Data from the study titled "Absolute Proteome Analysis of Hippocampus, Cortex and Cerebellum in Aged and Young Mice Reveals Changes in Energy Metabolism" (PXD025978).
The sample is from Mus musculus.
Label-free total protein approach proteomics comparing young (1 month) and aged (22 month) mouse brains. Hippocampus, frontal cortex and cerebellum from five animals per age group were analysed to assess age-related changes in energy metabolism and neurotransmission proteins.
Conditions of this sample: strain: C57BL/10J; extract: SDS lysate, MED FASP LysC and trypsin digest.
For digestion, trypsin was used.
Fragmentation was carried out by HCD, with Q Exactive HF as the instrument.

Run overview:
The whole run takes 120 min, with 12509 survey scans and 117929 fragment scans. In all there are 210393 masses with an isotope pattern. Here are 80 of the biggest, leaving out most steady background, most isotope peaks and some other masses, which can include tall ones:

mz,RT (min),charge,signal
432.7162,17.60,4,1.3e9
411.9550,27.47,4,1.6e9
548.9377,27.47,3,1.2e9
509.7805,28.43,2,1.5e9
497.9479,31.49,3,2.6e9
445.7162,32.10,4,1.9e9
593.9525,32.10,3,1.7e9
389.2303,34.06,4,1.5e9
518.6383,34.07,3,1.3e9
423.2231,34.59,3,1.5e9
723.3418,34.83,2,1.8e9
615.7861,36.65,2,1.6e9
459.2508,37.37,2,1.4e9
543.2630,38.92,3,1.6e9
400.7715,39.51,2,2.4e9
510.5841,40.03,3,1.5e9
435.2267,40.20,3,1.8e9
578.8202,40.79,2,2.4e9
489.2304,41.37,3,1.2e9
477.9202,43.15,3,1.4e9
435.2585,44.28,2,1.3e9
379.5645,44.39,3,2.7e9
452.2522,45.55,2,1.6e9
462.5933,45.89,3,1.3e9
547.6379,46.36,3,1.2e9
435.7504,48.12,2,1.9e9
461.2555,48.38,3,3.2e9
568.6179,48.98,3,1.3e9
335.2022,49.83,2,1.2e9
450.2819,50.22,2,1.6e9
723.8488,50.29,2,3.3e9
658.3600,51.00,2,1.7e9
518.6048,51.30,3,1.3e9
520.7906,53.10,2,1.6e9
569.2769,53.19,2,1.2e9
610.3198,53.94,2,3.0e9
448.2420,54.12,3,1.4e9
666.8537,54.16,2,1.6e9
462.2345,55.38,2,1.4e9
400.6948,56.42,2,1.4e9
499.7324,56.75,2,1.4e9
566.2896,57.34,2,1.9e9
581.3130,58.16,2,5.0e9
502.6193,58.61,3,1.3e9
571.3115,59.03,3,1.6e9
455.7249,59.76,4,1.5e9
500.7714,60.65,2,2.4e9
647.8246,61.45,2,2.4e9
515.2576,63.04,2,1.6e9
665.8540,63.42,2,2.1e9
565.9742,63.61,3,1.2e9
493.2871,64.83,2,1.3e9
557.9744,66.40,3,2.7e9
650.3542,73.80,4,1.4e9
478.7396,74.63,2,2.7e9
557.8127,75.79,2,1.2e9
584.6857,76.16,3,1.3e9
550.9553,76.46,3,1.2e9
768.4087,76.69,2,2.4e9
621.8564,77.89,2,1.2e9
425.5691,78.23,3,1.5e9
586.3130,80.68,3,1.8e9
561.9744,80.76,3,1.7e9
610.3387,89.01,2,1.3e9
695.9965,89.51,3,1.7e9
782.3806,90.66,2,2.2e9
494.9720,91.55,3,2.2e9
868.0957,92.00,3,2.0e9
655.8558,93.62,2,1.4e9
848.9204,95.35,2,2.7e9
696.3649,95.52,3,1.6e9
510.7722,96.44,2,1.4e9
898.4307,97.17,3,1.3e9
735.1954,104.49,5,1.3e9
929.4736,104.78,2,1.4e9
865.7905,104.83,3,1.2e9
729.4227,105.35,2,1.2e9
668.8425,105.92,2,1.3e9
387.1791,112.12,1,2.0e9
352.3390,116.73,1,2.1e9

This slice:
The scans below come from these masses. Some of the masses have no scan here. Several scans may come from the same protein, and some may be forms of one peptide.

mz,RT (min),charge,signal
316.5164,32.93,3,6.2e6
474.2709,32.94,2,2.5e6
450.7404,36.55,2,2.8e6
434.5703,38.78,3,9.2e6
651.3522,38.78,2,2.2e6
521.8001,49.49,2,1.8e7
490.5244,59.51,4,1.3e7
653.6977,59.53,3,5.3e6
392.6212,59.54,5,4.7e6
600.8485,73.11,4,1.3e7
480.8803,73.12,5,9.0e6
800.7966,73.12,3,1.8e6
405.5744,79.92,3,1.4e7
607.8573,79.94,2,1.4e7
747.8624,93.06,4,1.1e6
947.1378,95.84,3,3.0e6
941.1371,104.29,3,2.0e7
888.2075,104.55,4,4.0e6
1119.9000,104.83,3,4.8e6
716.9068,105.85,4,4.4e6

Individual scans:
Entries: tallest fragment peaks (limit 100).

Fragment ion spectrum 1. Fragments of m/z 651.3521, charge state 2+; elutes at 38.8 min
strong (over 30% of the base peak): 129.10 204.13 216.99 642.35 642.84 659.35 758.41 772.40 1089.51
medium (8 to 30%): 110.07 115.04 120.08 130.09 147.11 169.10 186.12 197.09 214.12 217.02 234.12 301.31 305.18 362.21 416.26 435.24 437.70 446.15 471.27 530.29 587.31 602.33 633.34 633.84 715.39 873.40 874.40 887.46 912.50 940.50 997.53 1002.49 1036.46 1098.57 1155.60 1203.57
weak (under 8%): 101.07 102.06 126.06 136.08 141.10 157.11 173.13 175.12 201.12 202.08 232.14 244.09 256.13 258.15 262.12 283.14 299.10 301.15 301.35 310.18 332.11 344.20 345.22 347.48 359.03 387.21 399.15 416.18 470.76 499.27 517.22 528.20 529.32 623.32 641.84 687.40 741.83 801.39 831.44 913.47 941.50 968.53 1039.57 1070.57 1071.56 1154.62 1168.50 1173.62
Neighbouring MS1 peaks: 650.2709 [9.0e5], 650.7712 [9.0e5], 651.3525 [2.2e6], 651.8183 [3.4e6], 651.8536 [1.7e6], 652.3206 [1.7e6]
Labelled peaks:
120.08,imm. F
129.10,y1-H2O+
130.09,y1-NH3+
147.11,y1+
186.12,y2-H2O+
202.08,GGS internal
204.13,y2+
283.14,GPAG internal
305.18,y3+
344.20,y4-H2O+
362.21,y4+
435.24,b9++
470.76,b10++
471.27,b5+
499.27,b11++
530.29,y6+
587.31,y7+
642.35,p-H2O++
642.84,p-NH3++
687.40,a7+
715.39,b7+
772.40,b8+
831.44,y9+
912.50,a10+
940.50,b10+
997.53,b11+
1070.57,a12+
1098.57,b12+
1155.60,b13+
Putative peptide: RLGGSPFGPAGTGK - 0.99

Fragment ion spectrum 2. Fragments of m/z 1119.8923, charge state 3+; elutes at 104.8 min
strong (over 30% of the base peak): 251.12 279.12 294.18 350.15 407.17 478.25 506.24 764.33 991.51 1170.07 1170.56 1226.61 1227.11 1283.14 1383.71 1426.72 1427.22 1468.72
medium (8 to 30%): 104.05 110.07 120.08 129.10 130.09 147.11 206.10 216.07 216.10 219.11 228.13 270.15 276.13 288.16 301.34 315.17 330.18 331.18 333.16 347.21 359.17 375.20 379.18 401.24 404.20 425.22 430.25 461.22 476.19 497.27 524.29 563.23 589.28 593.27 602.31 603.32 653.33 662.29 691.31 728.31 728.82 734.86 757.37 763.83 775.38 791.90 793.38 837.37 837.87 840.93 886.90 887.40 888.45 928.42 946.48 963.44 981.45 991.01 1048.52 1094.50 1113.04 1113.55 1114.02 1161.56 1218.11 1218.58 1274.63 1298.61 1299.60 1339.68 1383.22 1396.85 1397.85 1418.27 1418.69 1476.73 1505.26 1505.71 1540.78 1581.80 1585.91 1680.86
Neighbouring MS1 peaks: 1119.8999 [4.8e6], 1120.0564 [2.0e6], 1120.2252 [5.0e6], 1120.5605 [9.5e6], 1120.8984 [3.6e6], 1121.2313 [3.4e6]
Labelled peaks:
104.05,imm. M
120.08,imm. F
129.10,y1-H2O+
130.09,y1-NH3+
147.11,y1+
219.11,FA internal
228.13,LN internal
251.12,a2+
276.13,FAG internal
279.12,b2+
294.18,y2+
315.17,AGVS internal
350.15,b3+
375.20,FAGV internal
379.18,a4+
401.24,SSII internal
407.17,b4+
425.22,y3+
478.25,a5+
506.24,b5+
524.29,y4+
593.27,b6+
653.33,y5+
662.29,b7-H2O+
734.86,y13++
775.38,b8-H2O+
793.38,b8+
840.93,y15++
888.45,b9-H2O+
991.01,y18++
991.51,y18++ 13C
1048.52,y19++
1113.04,y20++
1113.55,y20++ 13C
1161.56,y21-NH3++
1170.07,y21++
1226.61,y22++
1227.11,y22++ 13C
1274.63,y23-NH3++
1283.14,y23++
1298.61,y11+
1339.68,y24++
1383.22,y25++
1426.72,y26++
1427.22,y26++ 13C
1468.72,y13+
1581.80,y14+
1680.86,y15+
Putative peptide: MFAGVSSIILNEDNSVVLGISSREGEEVMFK - 0.99

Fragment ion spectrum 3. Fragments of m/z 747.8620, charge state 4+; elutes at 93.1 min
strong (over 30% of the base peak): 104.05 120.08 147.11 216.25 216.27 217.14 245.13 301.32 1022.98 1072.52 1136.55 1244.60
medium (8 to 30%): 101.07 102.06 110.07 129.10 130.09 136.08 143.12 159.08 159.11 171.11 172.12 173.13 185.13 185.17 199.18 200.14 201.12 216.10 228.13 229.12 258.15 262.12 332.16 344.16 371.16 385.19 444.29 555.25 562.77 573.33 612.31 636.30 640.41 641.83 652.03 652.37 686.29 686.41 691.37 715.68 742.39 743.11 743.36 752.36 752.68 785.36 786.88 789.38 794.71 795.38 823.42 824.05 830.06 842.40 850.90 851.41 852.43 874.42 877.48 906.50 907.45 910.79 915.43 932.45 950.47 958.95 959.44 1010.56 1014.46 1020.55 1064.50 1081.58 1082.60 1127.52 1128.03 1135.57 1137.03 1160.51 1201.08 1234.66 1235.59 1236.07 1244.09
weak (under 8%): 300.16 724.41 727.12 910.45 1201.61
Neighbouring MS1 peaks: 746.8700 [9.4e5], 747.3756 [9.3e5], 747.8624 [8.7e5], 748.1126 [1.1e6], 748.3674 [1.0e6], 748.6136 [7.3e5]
Labelled peaks:
101.07,imm. Q
102.06,imm. E
104.05,imm. M
110.07,imm. H
129.10,y1-H2O+
130.09,y1-NH3+
136.08,imm. Y
147.11,y1+
217.14,a2+
245.13,b2+
258.15,SAV internal
332.16,b3+
344.16,SQQ internal
385.19,b4-H2O+
636.30,y5+
743.36,p-H2O++++
786.88,y13++
842.40,y14-NH3++
850.90,y14++
851.41,y14++ 13C
907.45,y15++
915.43,y24+++
958.95,y16++
1014.46,y17-NH3++
1022.98,y17++
1072.52,y18++
1128.03,y19-NH3++
1136.55,y19++
1235.59,y21-NH3++
1244.09,y21++
1244.60,y21++ 13C
Putative peptide: MLSAVSQQVQCIQEALREHSNPNYDK - 0.90

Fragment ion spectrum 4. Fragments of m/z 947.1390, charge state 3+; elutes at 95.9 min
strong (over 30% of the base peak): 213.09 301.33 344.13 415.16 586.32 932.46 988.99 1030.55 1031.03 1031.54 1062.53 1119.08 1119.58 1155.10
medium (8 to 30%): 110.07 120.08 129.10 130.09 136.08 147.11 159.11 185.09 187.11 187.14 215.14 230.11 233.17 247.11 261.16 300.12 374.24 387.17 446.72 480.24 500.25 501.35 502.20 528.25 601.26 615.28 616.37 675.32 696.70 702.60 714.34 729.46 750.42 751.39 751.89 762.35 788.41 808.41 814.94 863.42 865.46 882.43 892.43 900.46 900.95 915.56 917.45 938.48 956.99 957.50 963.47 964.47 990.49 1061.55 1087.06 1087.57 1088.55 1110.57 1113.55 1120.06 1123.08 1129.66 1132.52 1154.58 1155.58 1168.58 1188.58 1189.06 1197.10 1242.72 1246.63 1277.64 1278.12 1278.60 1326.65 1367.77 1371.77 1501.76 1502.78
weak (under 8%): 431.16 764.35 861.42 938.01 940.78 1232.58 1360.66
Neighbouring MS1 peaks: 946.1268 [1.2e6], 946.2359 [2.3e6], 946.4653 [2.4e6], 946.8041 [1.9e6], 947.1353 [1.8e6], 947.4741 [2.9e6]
Labelled peaks:
120.08,imm. F
129.10,y1-H2O+
130.09,y1-NH3+
136.08,imm. Y
147.11,y1+
159.11,a2+
187.11,b2+
300.12,SPD internal
344.13,PDM internal
374.24,y3+
415.16,PDMA internal
431.16,SPDM internal
528.25,PDMAI internal
586.32,y5+
601.26,b6+
675.32,PDMAIF internal
714.34,b7+
751.39,y14++
751.89,y14++ 13C
808.41,y15++
861.42,b8+
900.46,y17-CH4SO++
900.95,y17-CH4SO++ 13C
932.46,y17++
940.78,p-NH3+++
956.99,y18-CH4SO++
957.50,y18-CH4SO++ 13C
988.99,y18++
1062.53,y19++
1110.57,y20-NH3++
1119.08,y20++
1119.58,y20++ 13C
1154.58,y21++
1232.58,b23++
1277.64,y23++
1360.66,y25-H2O++
1501.76,y14+
Putative peptide: VSPDMAIFITM(+15.99)NPGYAGRSNLPDNLK via the M+2 peak - 0.90

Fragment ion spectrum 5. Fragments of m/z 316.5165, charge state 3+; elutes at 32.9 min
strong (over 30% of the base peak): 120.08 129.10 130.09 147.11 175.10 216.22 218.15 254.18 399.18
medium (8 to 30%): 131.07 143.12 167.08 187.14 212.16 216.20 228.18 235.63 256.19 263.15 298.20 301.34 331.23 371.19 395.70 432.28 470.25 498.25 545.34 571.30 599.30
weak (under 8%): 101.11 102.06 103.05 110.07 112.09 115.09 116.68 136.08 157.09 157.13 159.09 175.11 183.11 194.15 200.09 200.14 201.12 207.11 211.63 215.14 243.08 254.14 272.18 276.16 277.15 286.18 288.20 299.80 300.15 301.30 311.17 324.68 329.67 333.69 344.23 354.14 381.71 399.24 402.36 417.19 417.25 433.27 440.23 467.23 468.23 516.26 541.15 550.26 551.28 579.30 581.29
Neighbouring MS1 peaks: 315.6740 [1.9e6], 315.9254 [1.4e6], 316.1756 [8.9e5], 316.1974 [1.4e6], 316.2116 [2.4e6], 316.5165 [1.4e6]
Labelled peaks:
101.11,imm. K
102.06,a1+
112.09,imm. R-NH3
129.10,y1-H2O+
130.09,y1-NH3+
147.11,y1+
200.09,b3-H2O++
200.14,y2-H2O+
201.12,y2-NH3+
218.15,y2+
243.08,b2-H2O+
300.15,b5-H2O++
331.23,y3+
344.23,y6++
399.18,b3-H2O+
417.19,b3+
432.28,y4+
498.25,b4-H2O+
516.26,b4+
599.30,b5-H2O+
Putative peptide: EMRVTLAK - 0.99

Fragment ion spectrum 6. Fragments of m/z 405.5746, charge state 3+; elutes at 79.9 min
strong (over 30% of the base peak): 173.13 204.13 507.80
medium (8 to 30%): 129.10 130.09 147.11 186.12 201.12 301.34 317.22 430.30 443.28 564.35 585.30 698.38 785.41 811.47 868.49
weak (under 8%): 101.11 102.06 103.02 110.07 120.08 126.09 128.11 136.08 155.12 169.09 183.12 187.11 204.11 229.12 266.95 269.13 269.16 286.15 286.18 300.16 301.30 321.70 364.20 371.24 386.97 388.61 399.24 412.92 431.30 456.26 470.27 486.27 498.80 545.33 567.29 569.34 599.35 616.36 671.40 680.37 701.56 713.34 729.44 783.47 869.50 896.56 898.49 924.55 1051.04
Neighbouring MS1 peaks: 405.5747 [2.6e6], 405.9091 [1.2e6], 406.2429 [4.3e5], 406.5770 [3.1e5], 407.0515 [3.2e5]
Labelled peaks:
101.11,imm. K
102.06,imm. E
129.10,y1-H2O+
130.09,y1-NH3+
147.11,y1+
173.13,a2+
183.12,b2-H2O+
186.12,y2-H2O+
187.11,y2-NH3+
201.12,b2+
204.13,y2+
229.12,DL internal
286.15,ER internal
300.16,LAD internal
317.22,y3+
399.24,LER internal
430.30,y4+
443.28,y8++
456.26,RLAD internal
470.27,ERLA internal
486.27,b4+
498.80,y9-H2O++
507.80,y9++
545.33,y5+
564.35,y10++
599.35,b5+
616.36,y6+
729.44,y7+
785.41,b7+
898.49,b8+
Putative peptide: SLERLADLLGK - 0.99

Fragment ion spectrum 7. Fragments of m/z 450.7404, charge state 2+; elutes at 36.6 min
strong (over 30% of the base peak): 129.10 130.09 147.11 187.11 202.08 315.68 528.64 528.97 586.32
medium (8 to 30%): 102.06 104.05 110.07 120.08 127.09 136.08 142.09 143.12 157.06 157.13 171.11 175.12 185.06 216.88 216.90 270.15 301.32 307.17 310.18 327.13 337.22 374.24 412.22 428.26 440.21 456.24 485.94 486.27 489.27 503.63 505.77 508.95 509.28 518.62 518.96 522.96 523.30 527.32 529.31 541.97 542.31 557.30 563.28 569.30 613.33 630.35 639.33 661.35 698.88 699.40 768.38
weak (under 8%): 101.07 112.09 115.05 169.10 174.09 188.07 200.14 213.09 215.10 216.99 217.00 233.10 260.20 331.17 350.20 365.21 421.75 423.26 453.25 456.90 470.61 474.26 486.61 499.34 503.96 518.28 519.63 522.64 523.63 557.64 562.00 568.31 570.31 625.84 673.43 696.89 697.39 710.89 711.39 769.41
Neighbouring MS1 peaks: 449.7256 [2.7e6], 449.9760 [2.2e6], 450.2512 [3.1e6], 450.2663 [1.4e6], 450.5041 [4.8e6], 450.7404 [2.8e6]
Labelled peaks:
129.10,y1-H2O+
130.09,y1-NH3+
147.11,y1+
174.09,a2+
185.06,b2-NH3+
202.08,b2+
260.20,y2+
327.13,PDN internal
374.24,y3+
412.22,b4+
440.21,NLPD internal
489.27,y4+
568.31,y5-H2O+
569.30,y5-NH3+
586.32,y5+
699.40,y6+
Putative peptide: SNLPDNLK - 0.90

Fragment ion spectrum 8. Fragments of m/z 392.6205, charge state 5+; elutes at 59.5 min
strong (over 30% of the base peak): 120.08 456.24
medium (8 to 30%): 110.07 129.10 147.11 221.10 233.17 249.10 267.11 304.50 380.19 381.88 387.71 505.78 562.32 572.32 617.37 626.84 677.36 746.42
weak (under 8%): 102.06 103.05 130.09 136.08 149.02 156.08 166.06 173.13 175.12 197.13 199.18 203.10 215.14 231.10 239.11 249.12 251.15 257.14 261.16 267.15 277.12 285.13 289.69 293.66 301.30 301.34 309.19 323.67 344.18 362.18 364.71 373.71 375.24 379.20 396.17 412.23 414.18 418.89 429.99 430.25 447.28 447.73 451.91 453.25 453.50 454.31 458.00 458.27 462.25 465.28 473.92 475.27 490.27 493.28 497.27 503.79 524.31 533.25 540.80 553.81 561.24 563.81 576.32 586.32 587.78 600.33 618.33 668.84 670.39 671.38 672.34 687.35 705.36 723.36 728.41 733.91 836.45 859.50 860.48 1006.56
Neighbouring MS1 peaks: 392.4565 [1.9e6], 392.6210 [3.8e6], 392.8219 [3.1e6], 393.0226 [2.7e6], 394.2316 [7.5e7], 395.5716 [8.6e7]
Labelled peaks:
102.06,imm. E
110.07,imm. H
175.12,y1+
215.14,a2+
304.50,y7+++
344.18,ITE internal
362.18,b3-H2O+
375.24,y3+
379.20,y6-NH3++
380.19,b3+
387.71,y6++
447.73,y7-NH3++
451.91,y11+++
456.24,y7++
465.28,a4+
475.27,b8++
490.27,y4+
493.28,b4+
497.27,y8-NH3++
505.78,y8++
553.81,y9-NH3++
562.32,y9++
618.33,y10-NH3++
626.84,y10++
677.36,y11++
733.91,y12++
836.45,b7+
Putative peptide: LEHLITELVHQRDVTR - 0.99

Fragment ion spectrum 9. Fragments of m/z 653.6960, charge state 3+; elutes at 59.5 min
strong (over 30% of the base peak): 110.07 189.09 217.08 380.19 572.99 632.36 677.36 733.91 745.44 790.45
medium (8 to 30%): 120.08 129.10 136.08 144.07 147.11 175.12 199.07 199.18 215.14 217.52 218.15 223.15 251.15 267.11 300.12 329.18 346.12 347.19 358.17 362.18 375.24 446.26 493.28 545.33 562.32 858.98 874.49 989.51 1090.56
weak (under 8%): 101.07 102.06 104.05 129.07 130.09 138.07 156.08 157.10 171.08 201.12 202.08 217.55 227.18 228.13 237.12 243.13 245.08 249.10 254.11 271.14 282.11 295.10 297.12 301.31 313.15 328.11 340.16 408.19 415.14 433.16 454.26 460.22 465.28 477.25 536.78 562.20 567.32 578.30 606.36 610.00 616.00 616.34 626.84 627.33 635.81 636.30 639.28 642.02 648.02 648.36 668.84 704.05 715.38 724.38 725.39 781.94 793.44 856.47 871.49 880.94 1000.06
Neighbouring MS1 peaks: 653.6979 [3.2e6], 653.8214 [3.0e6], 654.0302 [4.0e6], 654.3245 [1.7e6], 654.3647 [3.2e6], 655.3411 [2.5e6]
Same neutral mass as scan 8, at another charge and at about the same time. Shared peaks include scan 8's b3+, b4+, y1+, y3+, y9++, y10++, y11++ and y12++.
Labelled peaks:
101.07,imm. Q
102.06,imm. E
110.07,imm. H
175.12,y1+
215.14,a2+
237.12,y4-NH3++
243.13,b2+
362.18,b3-H2O+
375.24,y3+
380.19,b3+
465.28,a4+
493.28,b4+
562.32,y9++
572.99,y14+++
606.36,b5+
616.00,y15+++
626.84,y10++
648.02,p-NH3+++
648.36,b11-H2O++
668.84,y11-NH3++
677.36,y11++
725.39,y12-NH3++
733.91,y12++
781.94,y13-NH3++
790.45,y13++
858.98,y14++
Putative peptide: LEHLITELVHQRDVTR - 0.99
Apparently also in the isolation window: DTTDELSVVEAK (2+, m/z 653.82): y1+ 147.11, b2+ 217.08, y2+ 218.15, y3+ 347.19, b4+ 433.16, y4+ 446.26, y5+ 545.33, b5+ 562.20, y6+ 632.36, y7+ 745.44, y8+ 874.49, y9+ 989.51, y10+ 1090.56

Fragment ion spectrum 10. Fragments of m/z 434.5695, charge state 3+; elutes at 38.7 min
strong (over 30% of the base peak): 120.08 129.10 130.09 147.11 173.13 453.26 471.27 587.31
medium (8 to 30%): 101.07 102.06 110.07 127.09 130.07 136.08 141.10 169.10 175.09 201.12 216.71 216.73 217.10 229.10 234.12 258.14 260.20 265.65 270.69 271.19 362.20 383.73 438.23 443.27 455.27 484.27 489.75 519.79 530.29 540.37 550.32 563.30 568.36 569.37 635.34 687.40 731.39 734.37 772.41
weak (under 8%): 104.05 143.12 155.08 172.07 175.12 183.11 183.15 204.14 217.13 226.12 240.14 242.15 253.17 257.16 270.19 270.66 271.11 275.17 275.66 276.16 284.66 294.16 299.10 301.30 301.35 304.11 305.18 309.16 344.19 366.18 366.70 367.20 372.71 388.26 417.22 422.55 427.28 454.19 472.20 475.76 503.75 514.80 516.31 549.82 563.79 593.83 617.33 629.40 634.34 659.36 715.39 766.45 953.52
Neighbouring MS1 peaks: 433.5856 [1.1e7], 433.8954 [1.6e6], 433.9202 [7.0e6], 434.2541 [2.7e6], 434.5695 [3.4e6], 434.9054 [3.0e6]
The same neutral mass as scan 1, in a different charge state and at about the same time. Recurring here: scan 1's b7+, b8+, y1+, y2+, y3+, y4+, y6+ and y7+.
Labelled peaks:
120.08,imm. F
127.09,b2-NH3++
129.10,y1-H2O+
130.09,y1-NH3+
147.11,y1+
204.14,y2+
226.12,GPA internal
253.17,b2-NH3+
265.65,y6++
270.19,b2+
275.66,b6-H2O++
284.66,b6++
294.16,y7++
305.18,y3+
344.19,y4-H2O+
362.20,y4+
367.20,b4-NH3+
443.27,a5+
453.26,b5-H2O+
471.27,b5+
530.29,y6+
550.32,b6-H2O+
587.31,y7+
687.40,a7+
715.39,b7+
772.41,b8+
Putative peptide: RLGGSPFGPAGTGK - 0.99

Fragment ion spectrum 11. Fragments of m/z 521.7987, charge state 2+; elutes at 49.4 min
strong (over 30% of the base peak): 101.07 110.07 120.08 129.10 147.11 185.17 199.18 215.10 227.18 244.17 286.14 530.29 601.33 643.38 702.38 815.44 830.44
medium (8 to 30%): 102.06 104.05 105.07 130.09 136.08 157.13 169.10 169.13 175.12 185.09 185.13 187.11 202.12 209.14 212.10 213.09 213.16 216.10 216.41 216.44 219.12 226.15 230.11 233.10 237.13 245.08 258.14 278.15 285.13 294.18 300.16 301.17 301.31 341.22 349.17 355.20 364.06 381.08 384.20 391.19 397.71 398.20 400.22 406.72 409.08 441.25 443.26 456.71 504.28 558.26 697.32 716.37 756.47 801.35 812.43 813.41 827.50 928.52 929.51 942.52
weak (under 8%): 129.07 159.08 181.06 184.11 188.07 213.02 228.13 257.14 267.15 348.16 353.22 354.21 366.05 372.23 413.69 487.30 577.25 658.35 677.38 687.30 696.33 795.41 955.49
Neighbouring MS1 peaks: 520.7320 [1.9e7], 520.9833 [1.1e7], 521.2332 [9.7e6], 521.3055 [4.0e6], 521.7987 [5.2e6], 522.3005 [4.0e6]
Labelled peaks:
101.07,imm. Q
175.12,y1+
185.17,a2+
213.16,b2+
301.17,y5++
341.22,b3+
391.19,y3+
406.72,y7-H2O++
504.28,y4+
601.33,y5+
702.38,y6+
812.43,y7-H2O+
813.41,y7-NH3+
830.44,y7+
929.51,y8+
Putative peptide: LVQTPLTDR - 0.99

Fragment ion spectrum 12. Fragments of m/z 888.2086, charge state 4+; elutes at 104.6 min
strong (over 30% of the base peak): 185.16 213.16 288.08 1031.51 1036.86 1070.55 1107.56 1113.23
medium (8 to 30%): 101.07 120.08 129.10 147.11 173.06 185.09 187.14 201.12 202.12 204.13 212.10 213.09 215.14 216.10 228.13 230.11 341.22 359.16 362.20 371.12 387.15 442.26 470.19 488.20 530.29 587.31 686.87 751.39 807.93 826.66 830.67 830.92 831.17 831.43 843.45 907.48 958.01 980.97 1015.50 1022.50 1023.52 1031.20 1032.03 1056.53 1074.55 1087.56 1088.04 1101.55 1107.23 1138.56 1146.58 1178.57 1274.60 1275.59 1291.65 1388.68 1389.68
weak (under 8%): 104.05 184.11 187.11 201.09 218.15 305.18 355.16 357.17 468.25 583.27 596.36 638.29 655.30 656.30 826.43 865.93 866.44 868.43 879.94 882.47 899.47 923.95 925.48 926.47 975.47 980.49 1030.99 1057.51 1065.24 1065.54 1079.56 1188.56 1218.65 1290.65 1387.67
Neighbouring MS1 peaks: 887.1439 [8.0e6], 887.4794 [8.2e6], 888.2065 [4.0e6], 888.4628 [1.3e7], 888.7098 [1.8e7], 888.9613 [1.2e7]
Relative to scan 1, the neutral mass is about 2248.12 Da heavier. The peaks in common include that scan's y1+, y2+, y3+, y4+, y6+, y7+ and y9+.
Labelled peaks:
101.07,imm. Q
104.05,imm. M
120.08,imm. F
129.10,y1-H2O+
147.11,y1+
185.09,SP internal
185.16,a2+
187.11,y2-NH3+
187.14,LT-CO internal
201.09,EA internal
202.12,QT-CO internal
204.13,y2+
212.10,QT-H2O internal
213.16,b2+
215.14,LT internal
216.10,GTG internal
228.13,VQ internal
230.11,QT internal
305.18,y3+
341.22,b3+
362.20,y4+
442.26,b4+
530.29,y6+
587.31,y7+
686.87,y15++
751.39,y16++
807.93,y17++
831.43,y9+
843.45,y18++
907.48,y19++
923.95,b16-H2O++
958.01,y20++
1023.52,y21++
1036.86,y30+++
1065.54,y22-NH3++
1070.55,y31+++
1113.23,y32+++
1290.65,b11+
1291.65,b11+ 13C
Putative peptide: LVQTPLTDRCYLTMTQALEARLGGSPFGPAGTGK - 0.99
Apparently also in the isolation window: DGDVTITNDGATILSMMDVDHQIAK (3+, m/z 887.42): b2+ 173.06, y2+ 218.15, b3+ 288.08, b4+ 387.15, b5+ 488.20, y8+ 925.48, y12+ 1387.67

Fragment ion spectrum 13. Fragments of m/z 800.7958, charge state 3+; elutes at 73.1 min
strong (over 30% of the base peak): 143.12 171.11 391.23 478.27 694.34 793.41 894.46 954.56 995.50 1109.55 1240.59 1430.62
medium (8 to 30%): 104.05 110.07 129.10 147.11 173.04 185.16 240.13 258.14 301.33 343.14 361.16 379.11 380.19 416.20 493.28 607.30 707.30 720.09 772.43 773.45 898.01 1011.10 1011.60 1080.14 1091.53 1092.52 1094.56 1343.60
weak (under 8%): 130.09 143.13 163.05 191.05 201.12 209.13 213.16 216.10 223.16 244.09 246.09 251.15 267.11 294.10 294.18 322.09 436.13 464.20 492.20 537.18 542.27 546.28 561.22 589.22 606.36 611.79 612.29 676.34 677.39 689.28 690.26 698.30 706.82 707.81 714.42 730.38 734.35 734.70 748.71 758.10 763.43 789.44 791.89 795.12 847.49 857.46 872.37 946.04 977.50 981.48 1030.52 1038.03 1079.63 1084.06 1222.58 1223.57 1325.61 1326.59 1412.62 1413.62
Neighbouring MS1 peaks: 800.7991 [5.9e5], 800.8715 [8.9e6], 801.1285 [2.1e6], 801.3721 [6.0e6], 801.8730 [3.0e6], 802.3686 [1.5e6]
Against scan 9, this peptide measures about 441.30 Da heavier. Shared peaks include scan 9's b3+, b4+ and b5+. Moved by the same mass, divided by the ion's charge: that scan's y10++ to 847.49 (y14++ here), y11++ to 898.01 (y15++ here), y12++ to 954.56 (y16++ here), y13++ to 1011.10 (y17++ here), y14++ to 1079.63 (y18++ here).
Labelled peaks:
110.07,imm. H
129.10,y1-H2O+
130.09,y1-NH3+
147.11,y1+
380.19,b3+
493.28,b4+
606.36,b5+
720.09,y18+++
795.12,p-NH3+++
847.49,y14++
898.01,y15++
946.04,y16-NH3++
954.56,y16++
1011.10,y17++
1011.60,y17++ 13C
1079.63,y18++
1080.14,y18++ 13C
Putative peptide: LEHLITELVHQRDVTRSLIK - 0.90
Apparently also in the isolation window: GISCMNTTVSESPFK (2+, m/z 800.87): b2+ 171.11, b3+ 258.14, y2+ 294.18, b4+ 361.16, y3+ 391.23, y4+ 478.27, b5+ 492.20, y6+ 694.34, y7+ 793.41, y8+ 894.46, y9+ 995.50, y10+ 1109.55, y11+ 1240.59, y12+ 1343.60, y13+ 1430.62

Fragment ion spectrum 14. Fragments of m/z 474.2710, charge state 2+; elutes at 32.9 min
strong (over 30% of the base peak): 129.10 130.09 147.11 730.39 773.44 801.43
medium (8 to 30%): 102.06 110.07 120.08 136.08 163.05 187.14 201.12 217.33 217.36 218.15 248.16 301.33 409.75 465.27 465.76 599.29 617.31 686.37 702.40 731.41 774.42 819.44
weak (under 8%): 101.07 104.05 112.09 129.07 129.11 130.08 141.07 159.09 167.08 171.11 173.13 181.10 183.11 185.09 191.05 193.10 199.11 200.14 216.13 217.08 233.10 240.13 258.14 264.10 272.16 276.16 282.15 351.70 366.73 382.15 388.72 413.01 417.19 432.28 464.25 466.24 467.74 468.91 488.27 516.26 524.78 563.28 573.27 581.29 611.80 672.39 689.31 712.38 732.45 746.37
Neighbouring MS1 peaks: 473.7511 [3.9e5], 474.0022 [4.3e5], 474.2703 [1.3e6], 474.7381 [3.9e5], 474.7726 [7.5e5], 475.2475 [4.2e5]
The same neutral mass as scan 5, at another charge and at about the same time. Recurring here: scan 5's b3+, b4+, y1+, y2+ and y4+.
Labelled peaks:
102.06,a1+
104.05,imm. M
112.09,imm. R-NH3
129.10,y1-H2O+
129.11,imm. R
130.09,y1-NH3+
147.11,y1+
200.14,y2-H2O+
201.12,y2-NH3+
218.15,y2+
233.10,a2+
409.75,y7++
417.19,b3+
432.28,y4+
465.27,p-H2O++
465.76,p-NH3++
488.27,a4+
516.26,b4+
599.29,b5-H2O+
617.31,b5+
702.40,a6+
712.38,b6-H2O+
730.39,b6+
773.44,a7+
801.43,b7+
Putative peptide: EMRVTLAK - 0.98

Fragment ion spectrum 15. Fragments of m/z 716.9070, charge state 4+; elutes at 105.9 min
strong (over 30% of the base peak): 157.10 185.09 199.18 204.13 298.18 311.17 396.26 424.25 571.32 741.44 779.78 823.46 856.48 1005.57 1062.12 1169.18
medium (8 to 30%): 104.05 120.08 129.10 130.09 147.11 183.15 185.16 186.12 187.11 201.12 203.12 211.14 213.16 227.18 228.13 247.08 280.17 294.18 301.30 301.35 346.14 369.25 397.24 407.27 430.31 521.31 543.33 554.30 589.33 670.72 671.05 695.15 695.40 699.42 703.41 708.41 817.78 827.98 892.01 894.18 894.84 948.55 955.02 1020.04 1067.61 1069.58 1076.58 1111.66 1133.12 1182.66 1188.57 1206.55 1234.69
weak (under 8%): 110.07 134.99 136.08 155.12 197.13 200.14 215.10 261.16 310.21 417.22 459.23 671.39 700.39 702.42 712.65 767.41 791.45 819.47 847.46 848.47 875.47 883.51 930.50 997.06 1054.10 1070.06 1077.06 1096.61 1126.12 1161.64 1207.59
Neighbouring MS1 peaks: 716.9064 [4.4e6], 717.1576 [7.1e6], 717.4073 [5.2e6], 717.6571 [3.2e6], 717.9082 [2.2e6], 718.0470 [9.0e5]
Relative to scan 6, the neutral mass is about 1649.90 Da heavier. The peaks in common include that scan's y1+, y2+ and y4+.
Labelled peaks:
104.05,imm. M
129.10,y1-H2O+
130.09,y1-NH3+
147.11,y1+
157.10,a2+
183.15,PL-CO internal
185.09,b2+
185.16,LV-CO internal
186.12,y2-H2O+
187.11,y2-NH3+
199.18,LL-CO internal
200.14,LN-CO internal
201.12,SL internal
204.13,y2+
211.14,PL internal
213.16,LV internal
215.10,DV internal
227.18,LL internal
228.13,LN internal
247.08,MD internal
280.17,b3-H2O+
298.18,b3+
310.21,PLV internal
346.14,VMD internal
369.25,a4+
397.24,b4+
430.31,y4+
459.23,LVMD internal
670.72,y18+++
695.15,y25++++
695.40,y25++++ 13C
708.41,y19+++
712.65,p-NH3++++
741.44,y20+++
779.78,y21+++
819.47,y15-NH3++
823.46,y22+++
827.98,y15++
856.48,y23+++
883.51,y16-NH3++
892.01,y16++
894.18,y24+++
948.55,y17++
997.06,y18-NH3++
1005.57,y18++
1062.12,y19++
1234.69,y22++
Putative peptide: SPLVMDVLNIQGVQRSLERLADLLGK - 0.99

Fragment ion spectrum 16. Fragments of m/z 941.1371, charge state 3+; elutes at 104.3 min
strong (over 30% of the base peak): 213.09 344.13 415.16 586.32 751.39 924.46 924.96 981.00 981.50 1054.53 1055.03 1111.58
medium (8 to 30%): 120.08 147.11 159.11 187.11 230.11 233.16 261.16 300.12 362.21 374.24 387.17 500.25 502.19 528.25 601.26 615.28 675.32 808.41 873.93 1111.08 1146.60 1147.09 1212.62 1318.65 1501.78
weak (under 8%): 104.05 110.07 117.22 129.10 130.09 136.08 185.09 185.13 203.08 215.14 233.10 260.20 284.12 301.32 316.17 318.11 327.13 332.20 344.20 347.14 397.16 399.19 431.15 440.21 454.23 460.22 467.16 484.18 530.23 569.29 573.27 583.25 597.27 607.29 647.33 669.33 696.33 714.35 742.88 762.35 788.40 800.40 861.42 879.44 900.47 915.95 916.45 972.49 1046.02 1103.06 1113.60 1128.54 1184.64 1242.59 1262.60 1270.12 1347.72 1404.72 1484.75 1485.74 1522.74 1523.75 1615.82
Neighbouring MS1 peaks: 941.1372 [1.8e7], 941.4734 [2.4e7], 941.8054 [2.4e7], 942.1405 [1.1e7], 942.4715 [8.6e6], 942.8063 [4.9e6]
Against scan 7, this peptide measures about 1920.92 Da heavier. Recurring here: that scan's y1+, y2+, y3+ and y5+.
Labelled peaks:
104.05,imm. M
120.08,imm. F
129.10,y1-H2O+
130.09,y1-NH3+
136.08,imm. Y
147.11,y1+
159.11,a2+
187.11,b2+
260.20,y2+
300.12,SPD internal
316.17,MAI internal
318.11,DMA internal
327.13,PDN internal
332.20,AIF internal
344.13,PDM internal
344.20,FIT-H2O internal
347.14,TMN internal
362.21,FIT internal
374.24,y3+
399.19,b4+
415.16,PDMA internal
440.21,NLPD internal
460.22,ITMN internal
528.25,PDMAI internal
530.23,b5+
569.29,y5-NH3+
573.27,a6+
583.25,b6-H2O+
586.32,y5+
601.26,b6+
675.32,PDMAIF internal
696.33,b7-H2O+
714.35,b7+
742.88,y14-NH3++
751.39,y14++
808.41,y15++
861.42,b8+
873.93,y16++
900.47,y8+
915.95,y17-NH3++
916.45,y17-NH3++ 13C
924.46,y17++
924.96,y17++ 13C
972.49,y18-NH3++
981.00,y18++
981.50,y18++ 13C
1046.02,y19-NH3++
1054.53,y19++
1055.03,y19++ 13C
1111.08,y20++
1111.58,y20++ 13C
1113.60,y10+
1146.60,y21++
1184.64,y11+
1404.72,y13+
1484.75,y14-NH3+
1501.78,y14+
1615.82,y15+
Putative peptide: VSPDMAIFITMNPGYAGRSNLPDNLK - 0.99

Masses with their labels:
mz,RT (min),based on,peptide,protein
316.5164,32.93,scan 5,EMRVTLAK,Dync1h1
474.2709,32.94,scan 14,EMRVTLAK,Dync1h1
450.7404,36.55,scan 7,SNLPDNLK,Dync1h1
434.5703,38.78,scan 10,RLGGSPFGPAGTGK,Dync1h1
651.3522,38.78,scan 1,RLGGSPFGPAGTGK,Dync1h1
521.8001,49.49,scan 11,LVQTPLTDR,Dync1h1
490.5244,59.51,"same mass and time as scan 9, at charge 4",LEHLITELVHQRDVTR,Dync1h1
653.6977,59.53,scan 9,LEHLITELVHQRDVTR,Dync1h1
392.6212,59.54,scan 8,LEHLITELVHQRDVTR,Dync1h1
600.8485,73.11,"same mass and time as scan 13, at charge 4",LEHLITELVHQRDVTRSLIK,Dync1h1
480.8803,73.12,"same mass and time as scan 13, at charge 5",LEHLITELVHQRDVTRSLIK,Dync1h1
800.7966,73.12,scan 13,LEHLITELVHQRDVTRSLIK,Dync1h1
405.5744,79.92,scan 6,SLERLADLLGK,Dync1h1
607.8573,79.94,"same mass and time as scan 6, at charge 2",SLERLADLLGK,Dync1h1
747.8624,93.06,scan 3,MLSAVSQQVQCIQEALREHSNPNYDK,Dync1h1
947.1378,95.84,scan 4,VSPDMAIFITM(+15.99)NPGYAGRSNLPDNLK via the M+2 peak,Dync1h1
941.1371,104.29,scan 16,VSPDMAIFITMNPGYAGRSNLPDNLK,Dync1h1
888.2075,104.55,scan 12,LVQTPLTDRCYLTMTQALEARLGGSPFGPAGTGK,Dync1h1
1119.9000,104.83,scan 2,MFAGVSSIILNEDNSVVLGISSREGEEVMFK,Dync1h1
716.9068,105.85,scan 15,SPLVMDVLNIQGVQRSLERLADLLGK,Dync1h1

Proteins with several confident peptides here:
- Scans 1, 2, 3, 4, 5, 6, 7, 8, 9, 10, 11, 12, 13, 14, 15 and 16: 12 peptides of Cytoplasmic dynein 1 heavy chain 1 (Dync1h1, Q9JHU4). These scans cover residues 1583-1608, 1655-1685, 1706-1713, 1806-1825, 1877-1910, 1965-1990 and 2006-2031 of its 4644 residues.